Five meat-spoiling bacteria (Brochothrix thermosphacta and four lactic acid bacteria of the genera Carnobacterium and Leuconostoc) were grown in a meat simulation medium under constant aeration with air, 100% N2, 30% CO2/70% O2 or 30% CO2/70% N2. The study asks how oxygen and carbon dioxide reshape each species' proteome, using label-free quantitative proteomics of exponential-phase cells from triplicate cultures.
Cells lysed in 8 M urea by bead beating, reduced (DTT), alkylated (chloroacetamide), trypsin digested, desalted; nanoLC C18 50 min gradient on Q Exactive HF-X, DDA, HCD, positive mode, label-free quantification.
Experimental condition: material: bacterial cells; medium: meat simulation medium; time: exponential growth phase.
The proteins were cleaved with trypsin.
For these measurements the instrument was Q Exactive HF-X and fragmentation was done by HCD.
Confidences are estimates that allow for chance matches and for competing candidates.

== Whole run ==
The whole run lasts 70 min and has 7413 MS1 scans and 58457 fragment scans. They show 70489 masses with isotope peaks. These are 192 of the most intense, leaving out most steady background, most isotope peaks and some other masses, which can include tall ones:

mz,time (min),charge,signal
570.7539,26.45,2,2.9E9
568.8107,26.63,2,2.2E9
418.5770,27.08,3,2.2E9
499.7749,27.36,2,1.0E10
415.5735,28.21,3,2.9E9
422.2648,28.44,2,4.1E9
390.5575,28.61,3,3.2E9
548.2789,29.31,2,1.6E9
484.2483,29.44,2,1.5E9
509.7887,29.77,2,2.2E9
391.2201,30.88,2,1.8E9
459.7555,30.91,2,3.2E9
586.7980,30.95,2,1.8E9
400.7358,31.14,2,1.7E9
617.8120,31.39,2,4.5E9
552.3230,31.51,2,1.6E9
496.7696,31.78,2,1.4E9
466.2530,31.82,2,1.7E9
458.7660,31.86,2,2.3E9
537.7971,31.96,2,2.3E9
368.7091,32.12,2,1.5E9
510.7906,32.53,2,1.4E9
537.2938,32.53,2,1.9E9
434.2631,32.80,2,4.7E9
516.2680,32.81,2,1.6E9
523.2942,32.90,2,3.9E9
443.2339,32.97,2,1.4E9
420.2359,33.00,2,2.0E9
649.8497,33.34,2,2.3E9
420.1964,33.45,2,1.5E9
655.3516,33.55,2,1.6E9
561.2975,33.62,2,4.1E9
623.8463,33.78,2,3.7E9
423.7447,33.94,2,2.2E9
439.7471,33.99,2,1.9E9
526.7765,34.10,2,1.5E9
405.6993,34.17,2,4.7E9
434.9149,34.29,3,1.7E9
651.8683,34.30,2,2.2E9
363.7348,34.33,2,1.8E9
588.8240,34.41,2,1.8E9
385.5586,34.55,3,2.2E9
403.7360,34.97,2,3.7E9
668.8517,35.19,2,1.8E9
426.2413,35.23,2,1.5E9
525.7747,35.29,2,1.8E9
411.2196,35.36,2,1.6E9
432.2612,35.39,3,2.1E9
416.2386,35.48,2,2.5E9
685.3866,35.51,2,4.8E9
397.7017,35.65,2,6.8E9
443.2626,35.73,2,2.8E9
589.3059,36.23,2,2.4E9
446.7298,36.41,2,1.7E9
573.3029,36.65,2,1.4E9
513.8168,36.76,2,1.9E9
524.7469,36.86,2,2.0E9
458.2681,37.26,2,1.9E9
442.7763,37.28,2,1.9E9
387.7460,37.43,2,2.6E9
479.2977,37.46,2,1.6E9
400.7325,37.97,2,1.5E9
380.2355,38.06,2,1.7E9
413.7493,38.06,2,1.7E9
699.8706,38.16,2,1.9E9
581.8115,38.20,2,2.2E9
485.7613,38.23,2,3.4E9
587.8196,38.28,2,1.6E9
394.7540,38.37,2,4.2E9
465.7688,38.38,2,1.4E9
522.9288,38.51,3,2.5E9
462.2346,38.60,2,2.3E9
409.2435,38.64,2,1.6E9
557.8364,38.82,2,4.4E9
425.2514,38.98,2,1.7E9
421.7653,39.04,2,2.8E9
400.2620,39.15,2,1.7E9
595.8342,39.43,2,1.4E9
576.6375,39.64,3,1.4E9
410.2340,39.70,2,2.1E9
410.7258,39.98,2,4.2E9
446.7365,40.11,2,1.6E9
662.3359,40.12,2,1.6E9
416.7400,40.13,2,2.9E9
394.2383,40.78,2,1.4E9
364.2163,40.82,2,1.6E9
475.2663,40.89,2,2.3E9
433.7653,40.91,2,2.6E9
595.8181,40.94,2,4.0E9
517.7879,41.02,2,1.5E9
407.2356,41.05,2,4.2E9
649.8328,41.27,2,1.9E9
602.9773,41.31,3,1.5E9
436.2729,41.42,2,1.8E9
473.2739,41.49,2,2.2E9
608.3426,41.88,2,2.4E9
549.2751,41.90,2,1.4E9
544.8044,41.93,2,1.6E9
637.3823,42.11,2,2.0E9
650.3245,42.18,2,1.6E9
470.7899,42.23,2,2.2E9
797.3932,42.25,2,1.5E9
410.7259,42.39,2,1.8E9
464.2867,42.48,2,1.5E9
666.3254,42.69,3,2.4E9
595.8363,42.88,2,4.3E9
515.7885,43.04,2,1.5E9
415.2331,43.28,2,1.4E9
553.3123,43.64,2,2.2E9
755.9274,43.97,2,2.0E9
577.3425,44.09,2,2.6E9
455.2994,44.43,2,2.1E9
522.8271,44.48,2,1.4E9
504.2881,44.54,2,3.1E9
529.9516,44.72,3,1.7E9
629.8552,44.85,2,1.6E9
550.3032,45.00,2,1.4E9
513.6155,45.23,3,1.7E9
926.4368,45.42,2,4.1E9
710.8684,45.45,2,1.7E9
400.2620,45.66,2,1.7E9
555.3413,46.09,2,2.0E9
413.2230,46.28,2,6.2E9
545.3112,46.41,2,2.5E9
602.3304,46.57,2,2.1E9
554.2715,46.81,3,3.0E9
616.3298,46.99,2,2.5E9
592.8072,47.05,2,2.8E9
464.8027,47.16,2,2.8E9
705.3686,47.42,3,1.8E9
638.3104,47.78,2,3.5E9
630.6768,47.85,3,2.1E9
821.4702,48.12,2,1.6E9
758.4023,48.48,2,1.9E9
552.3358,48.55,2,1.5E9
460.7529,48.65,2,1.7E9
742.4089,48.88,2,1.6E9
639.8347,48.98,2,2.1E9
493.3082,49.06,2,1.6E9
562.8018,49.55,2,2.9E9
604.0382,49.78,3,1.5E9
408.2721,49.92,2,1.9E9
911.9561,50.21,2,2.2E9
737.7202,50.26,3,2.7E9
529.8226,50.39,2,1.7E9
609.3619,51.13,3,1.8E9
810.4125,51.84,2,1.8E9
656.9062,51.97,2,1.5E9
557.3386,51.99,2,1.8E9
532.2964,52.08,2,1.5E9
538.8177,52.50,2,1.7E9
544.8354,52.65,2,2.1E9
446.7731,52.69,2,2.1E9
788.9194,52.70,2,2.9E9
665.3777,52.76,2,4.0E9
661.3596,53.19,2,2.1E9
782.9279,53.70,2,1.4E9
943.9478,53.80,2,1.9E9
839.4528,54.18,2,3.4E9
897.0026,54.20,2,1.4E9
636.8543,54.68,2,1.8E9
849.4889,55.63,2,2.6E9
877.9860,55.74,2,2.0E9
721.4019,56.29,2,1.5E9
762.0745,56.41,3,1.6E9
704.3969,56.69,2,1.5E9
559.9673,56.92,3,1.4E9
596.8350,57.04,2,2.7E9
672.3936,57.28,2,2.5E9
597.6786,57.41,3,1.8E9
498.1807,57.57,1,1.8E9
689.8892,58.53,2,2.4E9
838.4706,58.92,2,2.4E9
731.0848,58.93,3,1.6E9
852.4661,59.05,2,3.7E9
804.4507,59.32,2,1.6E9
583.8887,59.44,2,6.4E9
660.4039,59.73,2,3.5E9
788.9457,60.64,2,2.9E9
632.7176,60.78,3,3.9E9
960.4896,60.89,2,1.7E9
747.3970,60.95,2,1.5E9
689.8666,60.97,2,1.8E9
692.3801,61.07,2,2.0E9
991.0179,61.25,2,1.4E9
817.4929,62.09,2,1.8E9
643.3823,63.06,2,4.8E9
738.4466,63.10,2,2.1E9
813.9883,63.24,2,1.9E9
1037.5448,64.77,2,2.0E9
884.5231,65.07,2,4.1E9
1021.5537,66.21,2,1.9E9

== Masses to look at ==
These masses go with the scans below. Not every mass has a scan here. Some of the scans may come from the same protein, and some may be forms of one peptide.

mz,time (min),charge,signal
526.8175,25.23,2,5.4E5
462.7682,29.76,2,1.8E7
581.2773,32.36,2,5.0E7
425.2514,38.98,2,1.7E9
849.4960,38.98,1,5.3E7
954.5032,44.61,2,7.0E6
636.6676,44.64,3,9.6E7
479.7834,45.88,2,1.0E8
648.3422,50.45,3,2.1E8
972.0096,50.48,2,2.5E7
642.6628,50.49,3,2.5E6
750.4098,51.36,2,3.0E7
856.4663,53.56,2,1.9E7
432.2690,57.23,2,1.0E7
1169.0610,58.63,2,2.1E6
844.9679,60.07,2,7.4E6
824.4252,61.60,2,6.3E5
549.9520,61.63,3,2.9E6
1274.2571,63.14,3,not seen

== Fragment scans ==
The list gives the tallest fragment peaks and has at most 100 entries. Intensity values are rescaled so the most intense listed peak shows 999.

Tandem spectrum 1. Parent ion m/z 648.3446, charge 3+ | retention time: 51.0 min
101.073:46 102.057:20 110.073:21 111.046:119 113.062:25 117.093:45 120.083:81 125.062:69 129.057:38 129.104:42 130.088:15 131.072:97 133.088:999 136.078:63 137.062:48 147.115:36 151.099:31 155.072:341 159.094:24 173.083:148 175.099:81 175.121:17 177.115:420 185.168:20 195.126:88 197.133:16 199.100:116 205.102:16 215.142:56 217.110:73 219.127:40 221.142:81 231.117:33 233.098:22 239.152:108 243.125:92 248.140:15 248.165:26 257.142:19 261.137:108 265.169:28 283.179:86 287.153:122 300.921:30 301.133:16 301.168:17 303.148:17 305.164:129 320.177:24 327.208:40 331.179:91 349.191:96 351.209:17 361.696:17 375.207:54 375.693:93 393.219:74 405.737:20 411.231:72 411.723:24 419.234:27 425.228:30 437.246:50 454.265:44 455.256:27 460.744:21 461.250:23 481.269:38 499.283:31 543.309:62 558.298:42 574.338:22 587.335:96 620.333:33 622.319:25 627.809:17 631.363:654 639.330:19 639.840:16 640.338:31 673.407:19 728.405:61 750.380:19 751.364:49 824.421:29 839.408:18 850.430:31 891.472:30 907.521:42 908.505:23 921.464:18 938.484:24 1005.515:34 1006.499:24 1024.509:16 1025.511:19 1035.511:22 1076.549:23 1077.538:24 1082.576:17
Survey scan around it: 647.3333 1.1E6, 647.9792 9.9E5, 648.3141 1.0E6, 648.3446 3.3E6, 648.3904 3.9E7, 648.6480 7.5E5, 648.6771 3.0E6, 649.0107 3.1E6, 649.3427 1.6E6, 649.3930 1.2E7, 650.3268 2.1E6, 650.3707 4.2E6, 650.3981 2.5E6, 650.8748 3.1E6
Assignments: 147.115 -> y1 +K; 248.165 -> y2 +T; 411.231 -> y3 +Y; 558.298 -> y4 +F; 728.405 -> y6 +GL; 891.472 -> y7 +Y; 1005.515 -> y8 +N; 1076.549 -> y9 +A; 640.338 -> b5; 938.484 -> b8 +QVA; 129.104 -> y1-H2O; 130.088 -> y1-NH3; 393.219 -> y3-H2O; 622.319 -> b5-H2O; 750.380 -> b6-H2O; 751.364 -> b6-NH3; 375.693 -> b6-H2O++; 850.430 -> b7-NH3; 425.228 -> b7-H2O++; 921.464 -> b8-NH3; 460.744 -> b8-H2O++; 1035.511 -> b9-NH3; 627.809 -> b11-H2O++; 839.408 -> b14-H2O++; 101.073 -> a1; 248.140 -> a2; 110.073 -> imm H; 120.083 -> imm F; 136.078 -> imm Y; 461.250 -> b8-H2O++ isotope
Peptide matches: {"QFLNHQVANYGLFYTK": "99%"}
Source protein: DNA protection during starvation protein (dps, A0A2X0QGW3)

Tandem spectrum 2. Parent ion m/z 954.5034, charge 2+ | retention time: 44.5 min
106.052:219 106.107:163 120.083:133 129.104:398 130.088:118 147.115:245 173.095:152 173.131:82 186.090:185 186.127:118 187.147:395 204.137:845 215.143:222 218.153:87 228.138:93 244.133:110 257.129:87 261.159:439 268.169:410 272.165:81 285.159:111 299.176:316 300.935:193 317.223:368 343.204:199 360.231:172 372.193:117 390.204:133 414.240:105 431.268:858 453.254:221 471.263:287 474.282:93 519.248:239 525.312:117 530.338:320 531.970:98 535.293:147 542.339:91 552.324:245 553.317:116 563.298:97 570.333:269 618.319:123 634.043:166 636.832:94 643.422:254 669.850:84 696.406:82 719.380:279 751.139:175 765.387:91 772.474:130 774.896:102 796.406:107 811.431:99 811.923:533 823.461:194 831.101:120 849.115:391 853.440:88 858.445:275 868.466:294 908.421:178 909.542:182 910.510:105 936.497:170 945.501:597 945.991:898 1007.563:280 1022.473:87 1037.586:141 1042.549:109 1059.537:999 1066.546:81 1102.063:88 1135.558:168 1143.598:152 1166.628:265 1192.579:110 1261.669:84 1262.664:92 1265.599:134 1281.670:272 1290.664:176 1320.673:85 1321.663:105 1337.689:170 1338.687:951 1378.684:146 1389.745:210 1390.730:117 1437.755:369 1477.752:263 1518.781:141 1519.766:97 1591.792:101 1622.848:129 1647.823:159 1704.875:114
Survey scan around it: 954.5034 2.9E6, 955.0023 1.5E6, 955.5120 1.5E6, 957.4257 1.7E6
Assignments: 147.115 -> y1 +K; 261.159 -> y2 +N; 390.204 -> y3 +E; 519.248 -> y4 +E; 618.319 -> y5 +V; 765.387 -> y6 +F; 696.406 -> b6; 1042.549 -> b9 +QSM; 1143.598 -> b10 +T; 1290.664 -> b11 +F; 1389.745 -> b12 +V; 1518.781 -> b13 +E; 1647.823 -> b14 +E; 129.104 -> y1-H2O; 130.088 -> y1-NH3; 244.133 -> y2-NH3; 372.193 -> y3-H2O; 563.298 -> b10-H2O++; 636.832 -> b11-H2O++; 1262.664 -> a11; 945.991 -> precursor-NH3++; 120.083 -> imm F
Peptide matches: {"RPVITEQSMTFVEENK": "90%"}
Source protein: Large ribosomal subunit protein uL23 (rplW, A0A1D2LV84)

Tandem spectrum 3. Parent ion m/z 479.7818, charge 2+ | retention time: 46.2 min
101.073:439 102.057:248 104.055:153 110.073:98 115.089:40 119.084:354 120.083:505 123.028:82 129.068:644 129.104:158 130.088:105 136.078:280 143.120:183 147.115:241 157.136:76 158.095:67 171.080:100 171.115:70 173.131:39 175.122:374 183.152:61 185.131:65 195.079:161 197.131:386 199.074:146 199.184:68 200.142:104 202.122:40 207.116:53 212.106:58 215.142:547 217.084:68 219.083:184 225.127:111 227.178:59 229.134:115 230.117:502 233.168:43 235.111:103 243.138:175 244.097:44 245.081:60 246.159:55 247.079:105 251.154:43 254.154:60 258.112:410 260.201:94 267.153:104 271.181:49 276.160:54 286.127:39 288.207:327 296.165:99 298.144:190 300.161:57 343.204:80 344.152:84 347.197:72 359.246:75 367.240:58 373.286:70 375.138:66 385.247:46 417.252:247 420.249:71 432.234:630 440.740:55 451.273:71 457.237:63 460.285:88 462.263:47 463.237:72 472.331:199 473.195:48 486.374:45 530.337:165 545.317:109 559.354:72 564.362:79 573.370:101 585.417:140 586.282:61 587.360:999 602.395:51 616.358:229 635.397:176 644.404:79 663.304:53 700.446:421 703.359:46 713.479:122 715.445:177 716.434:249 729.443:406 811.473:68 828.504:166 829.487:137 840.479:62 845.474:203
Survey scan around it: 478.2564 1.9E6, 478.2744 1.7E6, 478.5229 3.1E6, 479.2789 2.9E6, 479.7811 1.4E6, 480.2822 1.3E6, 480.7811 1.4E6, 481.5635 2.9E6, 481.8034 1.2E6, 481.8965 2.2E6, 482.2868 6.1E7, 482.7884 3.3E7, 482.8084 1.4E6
Assignments: 147.115 -> y1 +K; 432.234 -> y4 +PGM; 545.317 -> y5 +L; 616.358 -> y6 +A; 729.443 -> y7 +L; 230.117 -> b2 +TQ; 343.204 -> b3 +L; 129.104 -> y1-H2O; 130.088 -> y1-NH3; 840.479 -> y8-NH3; 212.106 -> b2-H2O; 202.122 -> a2; 101.073 -> imm Q; 104.055 -> imm M
Peptide matches: {"TQLALPGMK": "90%"}
Source protein: Quinol oxidase subunit 1 (qoxB, A0A1D2KGB1)
Probable second peptide in the scan: GAELGIEIR, charge 2, m/z 479.28; its peaks: 129.068 -> b2; 175.122 -> y1; 258.112 -> b3; 288.207 -> y2; 417.252 -> y3; 530.337 -> y4; 587.360 -> y5; 700.446 -> y6; 829.487 -> y7

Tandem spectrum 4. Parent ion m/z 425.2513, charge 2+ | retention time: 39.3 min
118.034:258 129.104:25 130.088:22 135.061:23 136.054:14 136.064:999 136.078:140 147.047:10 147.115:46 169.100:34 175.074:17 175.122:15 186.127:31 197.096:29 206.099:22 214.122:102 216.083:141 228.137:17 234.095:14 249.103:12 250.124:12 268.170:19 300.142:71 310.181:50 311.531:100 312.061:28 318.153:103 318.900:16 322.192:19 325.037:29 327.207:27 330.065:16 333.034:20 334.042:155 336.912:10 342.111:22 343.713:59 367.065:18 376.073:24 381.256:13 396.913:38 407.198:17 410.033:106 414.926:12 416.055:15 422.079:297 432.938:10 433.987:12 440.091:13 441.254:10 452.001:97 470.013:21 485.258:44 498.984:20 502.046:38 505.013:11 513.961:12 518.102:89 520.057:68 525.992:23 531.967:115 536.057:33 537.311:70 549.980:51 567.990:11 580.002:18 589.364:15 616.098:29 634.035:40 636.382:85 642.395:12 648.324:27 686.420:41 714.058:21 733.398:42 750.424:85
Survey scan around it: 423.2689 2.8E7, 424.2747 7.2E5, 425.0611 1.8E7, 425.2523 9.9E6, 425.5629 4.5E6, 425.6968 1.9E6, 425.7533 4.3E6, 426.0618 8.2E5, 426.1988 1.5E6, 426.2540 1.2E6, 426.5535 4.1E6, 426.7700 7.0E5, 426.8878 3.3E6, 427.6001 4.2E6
Assignments: 147.115 -> y1 +K; 310.181 -> y2 +Y; 537.311 -> y4 +LN; 636.382 -> y5 +V; 750.424 -> y6 +N; 214.122 -> b2 +VN; 129.104 -> y1-H2O; 130.088 -> y1-NH3; 407.198 -> y3-NH3; 733.398 -> y6-NH3; 197.096 -> b2-NH3; 186.127 -> a2; 136.078 -> imm Y
Peptide matches: {"VNVLNYK": "99%"}
Source protein: Large ribosomal subunit protein uL23 (rplW, A0A1D2LV84)

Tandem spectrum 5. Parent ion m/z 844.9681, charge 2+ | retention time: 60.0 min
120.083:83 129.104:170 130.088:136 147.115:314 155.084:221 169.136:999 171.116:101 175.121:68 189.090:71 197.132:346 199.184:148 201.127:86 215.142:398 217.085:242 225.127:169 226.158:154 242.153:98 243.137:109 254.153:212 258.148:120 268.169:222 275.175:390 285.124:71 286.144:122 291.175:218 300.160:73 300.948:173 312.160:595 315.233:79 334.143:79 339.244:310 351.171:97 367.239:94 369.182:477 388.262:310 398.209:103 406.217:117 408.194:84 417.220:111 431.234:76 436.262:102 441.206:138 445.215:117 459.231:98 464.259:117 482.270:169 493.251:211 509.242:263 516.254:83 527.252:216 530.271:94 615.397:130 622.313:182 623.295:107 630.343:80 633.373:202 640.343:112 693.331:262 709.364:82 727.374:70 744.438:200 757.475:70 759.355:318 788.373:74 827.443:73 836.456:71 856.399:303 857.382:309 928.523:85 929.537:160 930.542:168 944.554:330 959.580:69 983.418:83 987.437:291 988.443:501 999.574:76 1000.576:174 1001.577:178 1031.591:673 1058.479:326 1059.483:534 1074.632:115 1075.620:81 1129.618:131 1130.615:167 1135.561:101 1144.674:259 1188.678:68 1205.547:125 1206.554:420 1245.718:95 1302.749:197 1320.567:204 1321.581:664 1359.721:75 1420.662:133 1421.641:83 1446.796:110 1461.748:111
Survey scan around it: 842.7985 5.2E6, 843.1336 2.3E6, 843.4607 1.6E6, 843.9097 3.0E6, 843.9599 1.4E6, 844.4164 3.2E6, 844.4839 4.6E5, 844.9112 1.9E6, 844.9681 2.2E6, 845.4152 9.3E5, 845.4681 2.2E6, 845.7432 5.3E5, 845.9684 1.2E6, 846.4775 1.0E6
Assignments: 147.115 -> y1 +K; 275.175 -> y2 +Q; 388.262 -> y3 +L; 615.397 -> y5 +NI; 744.438 -> y6 +E; 944.554 -> y8 +SL; 1031.591 -> y9 +S; 1144.674 -> y10 +L; 1245.718 -> y11 +T; 1302.749 -> y12 +G; 1446.796 -> y14 +GS; 243.137 -> b2 +EL; 300.160 -> b3 +G; 129.104 -> y1-H2O; 130.088 -> y1-NH3; 258.148 -> y2-NH3; 225.127 -> b2-H2O; 369.182 -> b4-H2O; 527.252 -> b6-H2O; 640.343 -> b7-H2O; 727.374 -> b8-H2O; 215.142 -> a2; 836.456 -> precursor-NH3++
Peptide matches: {"ELGSGTLSSLENILQK": "99%"}
Source protein: LysR family transcriptional regulator (BTBSAS_80106, A0A1D2LWC2)
Probable second peptide in the scan: LGPVDFAMYAESMGAK, charge 2, m/z 843.91; its peaks: 171.116 -> b2; 268.169 -> b3; 367.239 -> b4; 406.217 -> y4; 482.270 -> b5; 493.251 -> y5; 693.331 -> y7; 856.399 -> y8; 987.437 -> y9; 1058.479 -> y10; 1205.547 -> y11

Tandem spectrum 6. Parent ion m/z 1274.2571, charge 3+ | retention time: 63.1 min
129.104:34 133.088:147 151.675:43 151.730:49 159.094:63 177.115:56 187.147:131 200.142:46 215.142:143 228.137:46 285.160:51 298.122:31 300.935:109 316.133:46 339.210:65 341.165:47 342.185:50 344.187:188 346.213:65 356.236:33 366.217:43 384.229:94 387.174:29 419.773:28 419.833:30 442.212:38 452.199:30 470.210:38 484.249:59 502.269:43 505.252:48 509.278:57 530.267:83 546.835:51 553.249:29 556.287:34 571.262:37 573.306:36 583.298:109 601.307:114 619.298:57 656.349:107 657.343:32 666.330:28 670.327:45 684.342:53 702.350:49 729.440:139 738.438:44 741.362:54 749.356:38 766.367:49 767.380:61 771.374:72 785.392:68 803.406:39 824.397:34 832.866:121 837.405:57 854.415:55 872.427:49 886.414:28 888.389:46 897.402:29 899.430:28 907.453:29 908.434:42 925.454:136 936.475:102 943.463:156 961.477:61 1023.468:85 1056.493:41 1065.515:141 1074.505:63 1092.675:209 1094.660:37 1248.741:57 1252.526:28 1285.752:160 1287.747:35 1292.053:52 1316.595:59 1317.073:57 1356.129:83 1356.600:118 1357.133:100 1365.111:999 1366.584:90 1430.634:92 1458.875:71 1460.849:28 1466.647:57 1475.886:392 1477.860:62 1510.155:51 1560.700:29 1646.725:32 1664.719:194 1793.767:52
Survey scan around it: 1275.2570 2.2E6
Assignments: 346.213 -> y3 +AQK; 509.278 -> y4 +Y; 656.349 -> y5 +F; 771.374 -> y6 +D; 886.414 -> y7 +D; 1023.468 -> y8 +H; 1252.526 -> y10 +ND; 1664.719 -> y13 +PEW; 832.866 -> y13++; 1793.767 -> y14 +E; 1316.595 -> y21++; 1365.111 -> y22++ +P; 1430.634 -> y23++ +M; 215.142 -> b2 +TL; 344.187 -> b3 +E; 530.267 -> b4 +W; 601.307 -> b5 +A; 702.350 -> b6 +T; 803.406 -> b7 +T; 961.477 -> b9 +SA; 129.104 -> y1-H2O; 1646.725 -> y13-H2O; 888.389 -> y14-H2O++; 1356.129 -> y22-H2O++; 1356.600 -> y22-NH3++; 583.298 -> b5-H2O; 684.342 -> b6-H2O; 785.392 -> b7-H2O; 872.427 -> b8-H2O; 943.463 -> b9-H2O; 1074.505 -> b10-H2O; 187.147 -> a2; 502.269 -> a4; 298.122 -> internal-EW-H2O; 316.133 -> internal-EW; 342.185 -> internal-PPF; 387.174 -> internal-EWA; 505.252 -> internal-PPFY; 619.298 -> internal-PPFYN; 766.367 -> internal-PPFYNF; 159.094 -> imm W
Peptide matches: {"TLEWATTSAMPPFYNFAVEPEWNDHDDFYAQK": "99%"}
Source protein: Quinol oxidase subunit 1 (qoxB, A0A1D2KGB1)

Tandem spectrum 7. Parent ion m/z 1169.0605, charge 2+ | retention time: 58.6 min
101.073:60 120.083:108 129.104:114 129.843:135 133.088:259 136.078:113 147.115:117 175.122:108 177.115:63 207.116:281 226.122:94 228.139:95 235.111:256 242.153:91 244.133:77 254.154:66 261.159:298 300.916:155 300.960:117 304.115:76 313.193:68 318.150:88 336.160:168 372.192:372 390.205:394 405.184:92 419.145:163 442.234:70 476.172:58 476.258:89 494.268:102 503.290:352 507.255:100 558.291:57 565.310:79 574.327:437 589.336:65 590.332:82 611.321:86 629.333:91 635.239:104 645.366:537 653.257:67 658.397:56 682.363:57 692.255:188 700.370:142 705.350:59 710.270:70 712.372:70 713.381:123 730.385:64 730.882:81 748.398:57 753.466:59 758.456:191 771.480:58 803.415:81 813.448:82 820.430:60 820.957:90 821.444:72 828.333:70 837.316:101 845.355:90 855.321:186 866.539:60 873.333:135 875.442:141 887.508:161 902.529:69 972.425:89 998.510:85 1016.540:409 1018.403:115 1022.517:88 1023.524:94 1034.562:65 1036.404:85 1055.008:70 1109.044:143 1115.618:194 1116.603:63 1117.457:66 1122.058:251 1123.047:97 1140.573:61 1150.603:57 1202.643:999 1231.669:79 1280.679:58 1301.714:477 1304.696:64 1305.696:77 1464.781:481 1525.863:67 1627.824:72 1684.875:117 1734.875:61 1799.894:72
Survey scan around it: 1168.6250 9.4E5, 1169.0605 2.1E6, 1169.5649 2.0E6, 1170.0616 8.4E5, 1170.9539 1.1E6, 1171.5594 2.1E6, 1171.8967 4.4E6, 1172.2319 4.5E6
Assignments: 147.115 -> y1 +K; 261.159 -> y2 +N; 390.205 -> y3 +E; 503.290 -> y4 +I; 574.327 -> y5 +A; 645.366 -> y6 +A; 758.456 -> y7 +I; 1016.540 -> y9 +EE; 1115.618 -> y10 +V; 1202.643 -> y11 +S; 1301.714 -> y12 +V; 1464.781 -> y13 +Y; 1684.875 -> y15 +GY; 1799.894 -> y16 +D; 235.111 -> b2 +SF; 336.160 -> b3 +T; 710.270 -> b7; 873.333 -> b8 +Y; 1036.404 -> b9 +Y; 129.104 -> y1-H2O; 244.133 -> y2-NH3; 372.192 -> y3-H2O; 318.150 -> b3-H2O; 405.184 -> b4-H2O; 635.239 -> b6-H2O; 855.321 -> b8-H2O; 1117.457 -> b10-H2O; 207.116 -> a2; 419.145 -> internal-TSDD; 120.083 -> imm F; 136.078 -> imm Y
Peptide matches: {"SFTSDDGYYVSVEEIAAIENK": "99%"}
Source protein: Quinol oxidase subunit 1 (qoxB, A0A1D2KGB1)

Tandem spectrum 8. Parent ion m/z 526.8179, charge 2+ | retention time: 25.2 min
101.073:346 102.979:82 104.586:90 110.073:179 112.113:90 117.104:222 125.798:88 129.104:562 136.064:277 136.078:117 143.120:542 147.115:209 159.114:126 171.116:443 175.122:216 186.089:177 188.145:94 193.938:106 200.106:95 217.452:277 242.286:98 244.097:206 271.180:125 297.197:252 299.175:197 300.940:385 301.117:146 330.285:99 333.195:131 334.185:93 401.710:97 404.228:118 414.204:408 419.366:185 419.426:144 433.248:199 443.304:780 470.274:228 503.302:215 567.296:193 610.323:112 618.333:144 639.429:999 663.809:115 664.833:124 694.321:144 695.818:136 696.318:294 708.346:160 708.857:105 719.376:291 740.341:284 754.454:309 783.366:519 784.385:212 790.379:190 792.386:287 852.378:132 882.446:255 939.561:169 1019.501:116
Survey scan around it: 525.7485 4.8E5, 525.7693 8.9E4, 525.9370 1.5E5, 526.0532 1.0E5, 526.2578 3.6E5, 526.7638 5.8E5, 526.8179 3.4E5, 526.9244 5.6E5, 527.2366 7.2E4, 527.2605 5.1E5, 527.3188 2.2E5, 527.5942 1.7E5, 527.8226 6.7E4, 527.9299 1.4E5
Assignments: 147.115 -> y1 +K; 443.304 -> y4 +PAK; 639.429 -> y6 +PV; 754.454 -> y7 +D; 470.274 -> y9++ +GQ; 171.116 -> b2 +LG; 299.175 -> b3 +Q; 414.204 -> b4 +D; 610.323 -> b6 +PV; 129.104 -> y1-H2O; 433.248 -> y8-NH3++; 143.120 -> a2; 271.180 -> a3; 297.197 -> internal-PAK; 301.117 -> internal-GQD; 101.073 -> imm Q
Peptide matches: {"LGQDPVPAKK": "99%"}
Source protein: DNA protection during starvation protein (dps, A0A2X0QGW3)

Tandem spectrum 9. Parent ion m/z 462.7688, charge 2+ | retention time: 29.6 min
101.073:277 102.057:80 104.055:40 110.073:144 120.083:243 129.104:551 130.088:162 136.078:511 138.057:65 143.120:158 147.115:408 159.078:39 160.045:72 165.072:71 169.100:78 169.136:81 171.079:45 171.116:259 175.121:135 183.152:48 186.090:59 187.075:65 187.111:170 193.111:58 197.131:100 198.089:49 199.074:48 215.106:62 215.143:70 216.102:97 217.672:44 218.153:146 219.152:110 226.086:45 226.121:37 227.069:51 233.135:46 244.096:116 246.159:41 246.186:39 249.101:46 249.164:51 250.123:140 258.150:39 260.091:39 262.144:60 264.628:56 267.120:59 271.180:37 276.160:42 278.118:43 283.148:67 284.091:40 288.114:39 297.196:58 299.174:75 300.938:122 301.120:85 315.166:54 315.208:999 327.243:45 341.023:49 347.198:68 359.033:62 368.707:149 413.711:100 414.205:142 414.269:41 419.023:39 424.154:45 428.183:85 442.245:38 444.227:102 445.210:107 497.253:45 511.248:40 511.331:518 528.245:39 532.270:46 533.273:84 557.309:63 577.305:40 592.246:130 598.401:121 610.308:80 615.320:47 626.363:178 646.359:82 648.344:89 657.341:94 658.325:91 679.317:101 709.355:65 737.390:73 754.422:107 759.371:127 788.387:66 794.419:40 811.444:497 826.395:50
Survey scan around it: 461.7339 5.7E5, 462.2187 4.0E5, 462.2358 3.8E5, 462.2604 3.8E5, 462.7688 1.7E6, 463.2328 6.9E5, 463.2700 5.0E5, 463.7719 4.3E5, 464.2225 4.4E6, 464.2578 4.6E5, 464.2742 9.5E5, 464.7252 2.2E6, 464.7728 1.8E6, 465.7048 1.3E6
Compared with scan 8, the neutral mass is about 128.10 Da lighter. Recurring here: that scan's b2, b3, b4 and y1. Shifted by that mass: scan 8's y4 to 315.208 (y3 here), y6 to 511.331 (y5 here), y7 to 626.363 (y6 here).
Assignments: 147.115 -> y1 +K; 218.153 -> y2 +A; 315.208 -> y3 +P; 511.331 -> y5 +PV; 626.363 -> y6 +D; 754.422 -> y7 +Q; 811.444 -> y8 +G; 171.116 -> b2 +LG; 299.174 -> b3 +Q; 414.205 -> b4 +D; 129.104 -> y1-H2O; 130.088 -> y1-NH3; 297.196 -> y3-H2O; 737.390 -> y7-NH3; 368.707 -> y7-H2O++; 794.419 -> y8-NH3; 143.120 -> a2; 271.180 -> a3; 301.120 -> internal-GQD; 101.073 -> imm Q
Peptide matches: {"LGQDPVPAK": "99%"}
Source protein: DNA protection during starvation protein (dps, A0A2X0QGW3)

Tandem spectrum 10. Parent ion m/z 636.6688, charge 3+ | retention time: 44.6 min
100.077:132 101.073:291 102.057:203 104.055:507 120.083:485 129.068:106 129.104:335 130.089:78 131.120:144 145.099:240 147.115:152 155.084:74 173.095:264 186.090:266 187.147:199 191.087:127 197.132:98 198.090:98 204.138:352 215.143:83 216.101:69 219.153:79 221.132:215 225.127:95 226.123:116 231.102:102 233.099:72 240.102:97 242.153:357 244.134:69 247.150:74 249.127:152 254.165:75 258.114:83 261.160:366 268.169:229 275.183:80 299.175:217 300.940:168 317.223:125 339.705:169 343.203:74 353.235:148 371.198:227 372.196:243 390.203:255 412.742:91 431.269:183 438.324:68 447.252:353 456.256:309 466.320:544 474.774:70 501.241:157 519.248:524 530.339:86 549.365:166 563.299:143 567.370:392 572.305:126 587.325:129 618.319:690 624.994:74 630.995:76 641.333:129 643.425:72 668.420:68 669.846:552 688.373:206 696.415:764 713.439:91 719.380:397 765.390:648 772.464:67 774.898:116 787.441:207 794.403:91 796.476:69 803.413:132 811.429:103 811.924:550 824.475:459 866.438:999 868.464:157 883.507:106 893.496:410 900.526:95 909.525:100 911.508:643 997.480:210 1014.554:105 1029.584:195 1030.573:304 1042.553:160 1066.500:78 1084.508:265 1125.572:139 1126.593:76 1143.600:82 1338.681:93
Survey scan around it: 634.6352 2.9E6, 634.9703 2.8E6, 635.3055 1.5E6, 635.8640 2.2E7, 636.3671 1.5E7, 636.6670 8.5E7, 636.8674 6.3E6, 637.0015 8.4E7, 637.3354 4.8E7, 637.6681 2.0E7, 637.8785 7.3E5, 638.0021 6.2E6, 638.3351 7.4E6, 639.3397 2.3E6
Same neutral mass as scan 2, at another charge and at about the same time. Shared peaks include scan 2's b9, b10, y1, y2, y3, y4, y5 and y6.
Assignments: 147.115 -> y1 +K; 261.160 -> y2 +N; 390.203 -> y3 +E; 519.248 -> y4 +E; 618.319 -> y5 +V; 765.390 -> y6 +F; 866.438 -> y7 +T; 997.480 -> y8 +M; 1084.508 -> y9 +S; 254.165 -> b2 +RP; 353.235 -> b3 +V; 466.320 -> b4 +I; 567.370 -> b5 +T; 696.415 -> b6 +E; 824.475 -> b7 +Q; 412.742 -> b7++; 911.508 -> b8 +S; 456.256 -> b8++; 1042.553 -> b9 +M; 1143.600 -> b10 +T; 572.305 -> b10++; 129.104 -> y1-H2O; 130.089 -> y1-NH3; 244.134 -> y2-NH3; 372.196 -> y3-H2O; 501.241 -> y4-H2O; 1066.500 -> y9-H2O; 275.183 -> b5-H2O++; 339.705 -> b6-H2O++; 893.496 -> b8-H2O; 447.252 -> b8-H2O++; 563.299 -> b10-H2O++; 438.324 -> a4; 668.420 -> a6; 796.476 -> a7; 883.507 -> a8; 1014.554 -> a9; 630.995 -> precursor-NH3+++; 187.147 -> internal-IT-CO; 197.132 -> internal-PV; 198.090 -> internal-QS-H2O; 215.143 -> internal-IT; 216.101 -> internal-QS; 219.153 -> internal-FV-CO; 221.132 -> internal-TF-CO; 231.102 -> internal-TE; 233.099 -> internal-MT; 240.102 -> internal-EQ-H2O; 247.150 -> internal-FV; 249.127 -> internal-TF; 258.114 -> internal-EQ; 101.073 -> imm Q; 102.057 -> imm E; 104.055 -> imm M; 120.083 -> imm F
Peptide matches: {"RPVITEQSMTFVEENK": "99%"}
Source protein: Large ribosomal subunit protein uL23 (rplW, A0A1D2LV84)
Probable second peptide in the scan: ATIGQVGNEQHELVNIGK, charge 3, m/z 636.35; its peaks: 173.095 -> b2; 204.138 -> y2; 317.223 -> y3; 343.203 -> b4; 431.269 -> y4; 530.339 -> y5; 643.425 -> y6; 772.464 -> y7; 909.525 -> y8

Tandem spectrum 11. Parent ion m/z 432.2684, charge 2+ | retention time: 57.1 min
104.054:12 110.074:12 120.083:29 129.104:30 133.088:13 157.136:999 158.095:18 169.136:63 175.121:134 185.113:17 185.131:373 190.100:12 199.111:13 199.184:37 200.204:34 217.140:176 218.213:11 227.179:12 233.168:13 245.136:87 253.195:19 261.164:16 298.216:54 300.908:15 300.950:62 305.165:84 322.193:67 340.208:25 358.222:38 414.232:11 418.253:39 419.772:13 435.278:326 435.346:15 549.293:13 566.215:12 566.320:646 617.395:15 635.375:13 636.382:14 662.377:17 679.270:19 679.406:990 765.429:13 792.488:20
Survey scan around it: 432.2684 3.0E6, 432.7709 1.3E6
Assignments: 175.121 -> y1 +R; 322.193 -> y2 +F; 435.278 -> y3 +L; 566.320 -> y4 +M; 679.406 -> y5 +I; 340.208 -> y5++; 792.488 -> y6 +I; 185.131 -> b2 +AI; 298.216 -> b3 +I; 158.095 -> y1-NH3; 305.165 -> y2-NH3; 418.253 -> y3-NH3; 549.293 -> y4-NH3; 662.377 -> y5-NH3; 157.136 -> a2; 199.184 -> internal-II-CO; 217.140 -> internal-IM-CO; 227.179 -> internal-II; 233.168 -> internal-LF-CO; 245.136 -> internal-IM; 261.164 -> internal-LF; 358.222 -> internal-IIM; 104.054 -> imm M; 120.083 -> imm F
Peptide matches: {"AIIMLFR": "99%"}
Source protein: Quinol oxidase subunit 1 (qoxB, A0A1D2KGB1)

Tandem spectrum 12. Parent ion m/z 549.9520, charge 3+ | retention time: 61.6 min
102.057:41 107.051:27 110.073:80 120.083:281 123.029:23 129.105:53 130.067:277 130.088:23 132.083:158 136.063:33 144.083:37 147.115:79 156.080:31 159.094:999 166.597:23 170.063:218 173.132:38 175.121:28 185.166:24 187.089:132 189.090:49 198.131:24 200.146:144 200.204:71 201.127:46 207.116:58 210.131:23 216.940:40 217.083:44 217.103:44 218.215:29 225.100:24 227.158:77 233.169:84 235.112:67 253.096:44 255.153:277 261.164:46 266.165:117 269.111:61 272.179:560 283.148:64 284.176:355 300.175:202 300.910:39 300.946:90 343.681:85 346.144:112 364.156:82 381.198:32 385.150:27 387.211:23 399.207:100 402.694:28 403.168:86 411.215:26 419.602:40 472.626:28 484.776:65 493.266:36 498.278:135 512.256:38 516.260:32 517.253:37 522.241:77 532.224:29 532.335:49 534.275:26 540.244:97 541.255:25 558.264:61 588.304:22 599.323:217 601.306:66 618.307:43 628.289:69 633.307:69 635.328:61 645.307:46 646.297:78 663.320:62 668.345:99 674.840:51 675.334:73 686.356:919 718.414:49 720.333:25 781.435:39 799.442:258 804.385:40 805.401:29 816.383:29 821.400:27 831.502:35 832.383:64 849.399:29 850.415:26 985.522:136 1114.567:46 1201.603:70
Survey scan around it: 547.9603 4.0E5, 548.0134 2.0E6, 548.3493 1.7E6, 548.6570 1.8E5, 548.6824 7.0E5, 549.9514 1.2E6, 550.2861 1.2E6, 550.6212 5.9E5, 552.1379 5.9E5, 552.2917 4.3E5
Assignments: 147.115 -> y1 +K; 284.176 -> y2 +H; 399.207 -> y3 +D; 498.278 -> y4 +V; 599.323 -> y5 +T; 686.356 -> y6 +S; 343.681 -> y6++; 799.442 -> y7 +I; 985.522 -> y8 +W; 493.266 -> y8++; 1114.567 -> y9 +E; 1201.603 -> y10 +S; 601.306 -> y10++; 674.840 -> y11++ +F; 300.175 -> b2 +WL; 534.275 -> b4 +FS; 663.320 -> b5 +E; 849.399 -> b6 +W; 129.105 -> y1-H2O; 130.088 -> y1-NH3; 266.165 -> y2-H2O; 381.198 -> y3-H2O; 668.345 -> y6-H2O; 781.435 -> y7-H2O; 645.307 -> b5-H2O; 272.179 -> a2; 635.328 -> a5; 173.132 -> internal-IS-CO; 189.090 -> internal-ST; 201.127 -> internal-IS; 207.116 -> internal-FS-CO; 217.083 -> internal-SE; 225.100 -> internal-DH-CO; 233.169 -> internal-LF-CO; 235.112 -> internal-FS; 253.096 -> internal-DH; 261.164 -> internal-LF; 346.144 -> internal-FSE-H2O; 364.156 -> internal-FSE; 387.211 -> internal-WIS; 403.168 -> internal-SEW; 102.057 -> imm E; 110.073 -> imm H; 120.083 -> imm F; 159.094 -> imm W
Peptide matches: {"WLFSEWISTVDHK": "99%"}
Source protein: Quinol oxidase subunit 1 (qoxB, A0A1D2KGB1)

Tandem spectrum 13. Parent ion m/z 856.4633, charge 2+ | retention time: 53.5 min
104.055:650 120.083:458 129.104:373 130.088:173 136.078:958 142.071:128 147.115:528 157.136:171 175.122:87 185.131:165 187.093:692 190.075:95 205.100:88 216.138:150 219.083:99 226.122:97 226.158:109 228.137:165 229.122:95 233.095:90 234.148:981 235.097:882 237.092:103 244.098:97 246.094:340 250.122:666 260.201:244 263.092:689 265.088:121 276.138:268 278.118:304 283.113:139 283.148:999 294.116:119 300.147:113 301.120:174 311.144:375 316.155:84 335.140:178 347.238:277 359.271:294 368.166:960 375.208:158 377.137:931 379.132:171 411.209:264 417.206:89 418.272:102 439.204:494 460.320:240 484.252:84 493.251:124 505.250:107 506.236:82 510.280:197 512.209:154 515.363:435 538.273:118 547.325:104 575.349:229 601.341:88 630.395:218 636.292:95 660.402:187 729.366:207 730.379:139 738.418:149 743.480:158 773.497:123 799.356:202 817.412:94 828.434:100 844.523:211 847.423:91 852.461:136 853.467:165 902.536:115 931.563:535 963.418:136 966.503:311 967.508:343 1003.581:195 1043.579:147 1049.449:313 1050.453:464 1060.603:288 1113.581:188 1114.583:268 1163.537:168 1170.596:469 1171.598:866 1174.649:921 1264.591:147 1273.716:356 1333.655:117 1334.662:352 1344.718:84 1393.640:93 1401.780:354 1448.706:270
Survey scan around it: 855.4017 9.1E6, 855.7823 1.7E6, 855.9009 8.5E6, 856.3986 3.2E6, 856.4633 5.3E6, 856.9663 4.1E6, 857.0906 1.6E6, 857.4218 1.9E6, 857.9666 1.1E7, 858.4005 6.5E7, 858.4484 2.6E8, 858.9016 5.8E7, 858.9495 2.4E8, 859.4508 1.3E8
Assignments: 147.115 -> y1 +K; 260.201 -> y2 +I; 359.271 -> y3 +V; 515.363 -> y5 +GV; 630.395 -> y6 +D; 743.480 -> y7 +I; 844.523 -> y8 +T; 931.563 -> y9 +S; 1060.603 -> y10 +E; 1174.649 -> y11 +N; 1273.716 -> y12 +V; 1401.780 -> y14 +GA; 311.144 -> b2 +YF; 368.166 -> b3 +G; 439.204 -> b4 +A; 538.273 -> b5 +V; 129.104 -> y1-H2O; 130.088 -> y1-NH3; 1043.579 -> y10-NH3; 283.148 -> a2; 411.209 -> a4; 510.280 -> a5; 228.137 -> internal-GAV; 276.138 -> internal-FGA; 375.208 -> internal-FGAV; 417.206 -> internal-STID; 120.083 -> imm F; 136.078 -> imm Y
Peptide matches: {"YFGAVNESTIDGVVIK": "99%"}
Source protein: Signal peptidase I (lepB, A0A1D2KW30)
Probable second peptide in the scan: MMNYGFNNYDLISK, charge 2, m/z 855.40; its peaks: 234.148 -> y2; 263.092 -> b2; 377.137 -> b3; 460.320 -> y4; 575.349 -> y5; 738.418 -> y6; 852.461 -> y7; 966.503 -> y8; 1113.581 -> y9; 1170.596 -> y10; 1333.655 -> y11

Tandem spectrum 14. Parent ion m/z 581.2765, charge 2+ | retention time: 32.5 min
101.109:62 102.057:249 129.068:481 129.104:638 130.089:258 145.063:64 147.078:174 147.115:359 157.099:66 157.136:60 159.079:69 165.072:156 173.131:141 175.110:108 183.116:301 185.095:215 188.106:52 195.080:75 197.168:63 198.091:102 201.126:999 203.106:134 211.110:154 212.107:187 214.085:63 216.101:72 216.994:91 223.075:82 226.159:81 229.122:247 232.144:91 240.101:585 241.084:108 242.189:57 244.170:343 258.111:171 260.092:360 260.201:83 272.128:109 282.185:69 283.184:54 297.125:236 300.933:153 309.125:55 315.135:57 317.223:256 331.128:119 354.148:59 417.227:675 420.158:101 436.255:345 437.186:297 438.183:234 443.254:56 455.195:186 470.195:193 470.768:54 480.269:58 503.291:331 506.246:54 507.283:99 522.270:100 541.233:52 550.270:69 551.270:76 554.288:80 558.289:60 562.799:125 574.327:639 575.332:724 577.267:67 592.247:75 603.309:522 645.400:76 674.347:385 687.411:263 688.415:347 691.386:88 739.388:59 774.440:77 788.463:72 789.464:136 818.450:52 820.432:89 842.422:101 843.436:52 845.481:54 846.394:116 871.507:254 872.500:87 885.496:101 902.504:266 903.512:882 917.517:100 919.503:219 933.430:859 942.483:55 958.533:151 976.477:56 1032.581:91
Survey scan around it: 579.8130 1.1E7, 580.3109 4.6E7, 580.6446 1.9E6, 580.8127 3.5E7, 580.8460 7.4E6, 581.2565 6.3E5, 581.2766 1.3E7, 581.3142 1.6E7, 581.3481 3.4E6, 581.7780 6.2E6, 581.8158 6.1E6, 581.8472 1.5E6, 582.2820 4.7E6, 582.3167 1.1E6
Assignments: 232.144 -> y2 +GR; 417.227 -> y4 +GQ; 603.309 -> y5 +W; 674.347 -> y6 +A; 846.394 -> y8 +GD; 933.430 -> y9 +S; 229.122 -> b2 +EV; 211.110 -> b2-H2O; 470.195 -> b5-H2O; 541.233 -> b6-H2O; 102.057 -> a1; 201.126 -> a2; 260.092 -> internal-SGD; 331.128 -> internal-SGDA
Peptide matches: {"EVSGDAWGQGR": "99%"}
Source protein: Quinol oxidase subunit 1 (qoxB, A0A1D2KGB1)
Probable second peptide in the scan: EQGGTIAGEGIK, charge 2, m/z 580.31; its peaks: 147.115 -> y1; 258.111 -> b2; 260.201 -> y2; 315.135 -> b3; 317.223 -> y3; 503.291 -> y5; 574.327 -> y6; 687.411 -> y7; 788.463 -> y8; 845.481 -> y9; 902.504 -> y10

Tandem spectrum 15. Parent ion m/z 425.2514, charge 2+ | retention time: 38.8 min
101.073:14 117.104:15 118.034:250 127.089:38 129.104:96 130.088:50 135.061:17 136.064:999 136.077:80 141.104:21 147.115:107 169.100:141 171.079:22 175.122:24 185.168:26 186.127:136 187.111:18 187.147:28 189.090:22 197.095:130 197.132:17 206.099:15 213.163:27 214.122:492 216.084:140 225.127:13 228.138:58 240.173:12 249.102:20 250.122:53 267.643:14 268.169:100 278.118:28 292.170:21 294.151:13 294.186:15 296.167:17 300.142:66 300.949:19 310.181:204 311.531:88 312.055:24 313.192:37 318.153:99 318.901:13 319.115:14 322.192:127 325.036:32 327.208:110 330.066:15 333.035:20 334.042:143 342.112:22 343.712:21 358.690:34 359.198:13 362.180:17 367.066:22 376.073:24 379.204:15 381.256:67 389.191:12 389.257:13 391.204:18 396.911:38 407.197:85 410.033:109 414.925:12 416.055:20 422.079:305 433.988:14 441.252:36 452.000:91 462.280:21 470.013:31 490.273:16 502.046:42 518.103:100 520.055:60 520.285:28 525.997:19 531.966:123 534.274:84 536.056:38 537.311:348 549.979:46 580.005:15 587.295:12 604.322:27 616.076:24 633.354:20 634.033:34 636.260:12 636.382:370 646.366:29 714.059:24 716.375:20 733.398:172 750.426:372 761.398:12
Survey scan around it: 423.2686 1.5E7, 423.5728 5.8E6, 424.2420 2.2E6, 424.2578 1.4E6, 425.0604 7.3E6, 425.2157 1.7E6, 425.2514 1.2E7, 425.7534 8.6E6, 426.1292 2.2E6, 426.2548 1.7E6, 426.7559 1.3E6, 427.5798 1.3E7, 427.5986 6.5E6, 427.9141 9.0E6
The same precursor as scan 4 and at about the same time. Shared peaks include scan 4's b2, y1, y2, y4, y5 and y6.
Assignments: 147.115 -> y1 +K; 310.181 -> y2 +Y; 537.311 -> y4 +LN; 636.382 -> y5 +V; 750.426 -> y6 +N; 214.122 -> b2 +VN; 313.192 -> b3 +V; 129.104 -> y1-H2O; 130.088 -> y1-NH3; 292.170 -> y2-H2O; 407.197 -> y3-NH3; 520.285 -> y4-NH3; 733.398 -> y6-NH3; 197.095 -> b2-NH3; 296.167 -> b3-NH3; 186.127 -> a2; 327.208 -> internal-NVL; 391.204 -> internal-LNY; 441.252 -> internal-NVLN; 490.273 -> internal-VLNY; 136.077 -> imm Y
Peptide matches: {"VNVLNYK": "99%"}
Source protein: Large ribosomal subunit protein uL23 (rplW, A0A1D2LV84)

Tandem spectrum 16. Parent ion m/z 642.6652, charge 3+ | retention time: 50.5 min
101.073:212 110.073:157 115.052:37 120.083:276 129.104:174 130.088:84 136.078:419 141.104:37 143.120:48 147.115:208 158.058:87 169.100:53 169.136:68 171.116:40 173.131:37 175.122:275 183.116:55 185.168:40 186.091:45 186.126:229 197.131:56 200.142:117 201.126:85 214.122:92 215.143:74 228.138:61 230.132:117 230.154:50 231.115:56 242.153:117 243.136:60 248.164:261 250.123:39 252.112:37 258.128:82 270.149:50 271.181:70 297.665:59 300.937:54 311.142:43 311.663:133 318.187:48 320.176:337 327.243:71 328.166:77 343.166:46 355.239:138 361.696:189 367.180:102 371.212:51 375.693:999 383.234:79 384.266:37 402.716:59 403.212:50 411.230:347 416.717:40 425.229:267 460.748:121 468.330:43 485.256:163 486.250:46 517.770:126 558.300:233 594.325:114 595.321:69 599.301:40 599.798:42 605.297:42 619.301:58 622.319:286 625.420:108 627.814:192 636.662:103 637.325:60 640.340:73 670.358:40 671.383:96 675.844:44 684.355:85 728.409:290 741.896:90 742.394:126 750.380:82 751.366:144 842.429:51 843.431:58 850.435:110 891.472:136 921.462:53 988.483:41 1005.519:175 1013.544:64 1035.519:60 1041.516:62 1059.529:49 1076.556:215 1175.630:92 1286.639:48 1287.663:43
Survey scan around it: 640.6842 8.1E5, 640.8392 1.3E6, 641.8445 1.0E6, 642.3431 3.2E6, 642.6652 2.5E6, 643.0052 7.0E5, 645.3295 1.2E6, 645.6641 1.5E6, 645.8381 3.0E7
Against scan 1, this peptide measures about 17.04 Da lighter. Shared peaks include that scan's y1, y2, y3, y4, y6, y7, y8 and y9. Shifted by that mass: that scan's b8 to 921.462.
Assignments: 147.115 -> y1 +K; 248.164 -> y2 +T; 411.230 -> y3 +Y; 558.300 -> y4 +F; 671.383 -> y5 +L; 728.409 -> y6 +G; 891.472 -> y7 +Y; 1005.519 -> y8 +N; 1076.556 -> y9 +A; 1175.630 -> y10 +V; 751.366 -> b6; 850.435 -> b7 +V; 921.462 -> b8 +A; 1035.519 -> b9 +N; 599.798 -> b10++ +Y; 129.104 -> y1-H2O; 130.088 -> y1-NH3; 230.154 -> y2-H2O; 988.483 -> y8-NH3; 1059.529 -> y9-NH3; 605.297 -> b5-H2O; 367.180 -> b6-H2O++; 416.717 -> b7-H2O++; 619.301 -> b11-H2O++; 675.844 -> b12-H2O++; 231.115 -> a2; 636.662 -> precursor-H2O+++; 318.187 -> internal-GLF; 101.073 -> imm Q; 110.073 -> imm H; 120.083 -> imm F; 136.078 -> imm Y
Peptide matches: {"[-17.0265]-QFLNHQVANYGLFYTK": "99%"}
Source protein: DNA protection during starvation protein (dps, A0A2X0QGW3)

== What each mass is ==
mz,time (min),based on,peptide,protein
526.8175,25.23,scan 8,LGQDPVPAKK,dps
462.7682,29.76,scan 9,LGQDPVPAK,dps
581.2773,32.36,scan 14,EVSGDAWGQGR,qoxB
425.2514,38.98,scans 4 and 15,VNVLNYK,rplW
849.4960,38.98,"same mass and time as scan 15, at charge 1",VNVLNYK,rplW
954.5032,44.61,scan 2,RPVITEQSMTFVEENK,rplW
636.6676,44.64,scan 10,RPVITEQSMTFVEENK,rplW
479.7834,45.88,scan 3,TQLALPGMK,qoxB
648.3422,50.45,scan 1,QFLNHQVANYGLFYTK,dps
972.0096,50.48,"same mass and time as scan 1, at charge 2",QFLNHQVANYGLFYTK,dps
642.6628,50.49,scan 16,[-17.0265]-QFLNHQVANYGLFYTK,dps
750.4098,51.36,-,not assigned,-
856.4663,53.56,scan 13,YFGAVNESTIDGVVIK,lepB
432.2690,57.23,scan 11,AIIMLFR,qoxB
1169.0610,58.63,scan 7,SFTSDDGYYVSVEEIAAIENK,qoxB
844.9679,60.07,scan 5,ELGSGTLSSLENILQK,LysR family transcriptional regulator (A0A1D2LWC2)
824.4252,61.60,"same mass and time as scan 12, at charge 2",WLFSEWISTVDHK,qoxB
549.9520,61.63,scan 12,WLFSEWISTVDHK,qoxB
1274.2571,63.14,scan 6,TLEWATTSAMPPFYNFAVEPEWNDHDDFYAQK,qoxB

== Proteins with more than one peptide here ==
- Scans 1, 8, 9 and 16: 3 peptides of DNA protection during starvation protein (dps, A0A2X0QGW3). These scans cover residues 11-26 and 150-159 of its 159 residues.
- Scans 2, 4, 10 and 15: 2 peptides of Large ribosomal subunit protein uL23 (rplW, A0A1D2LV84). These scans cover residues 9-24 and 53-59 of its 94 residues.
- Scans 3, 6, 7, 11, 12 and 14: 6 peptides of Quinol oxidase subunit 1 (qoxB, A0A1D2KGB1). These scans cover residues 45-57, 67-73, 83-91, 526-568 and 630-650 of its 663 residues.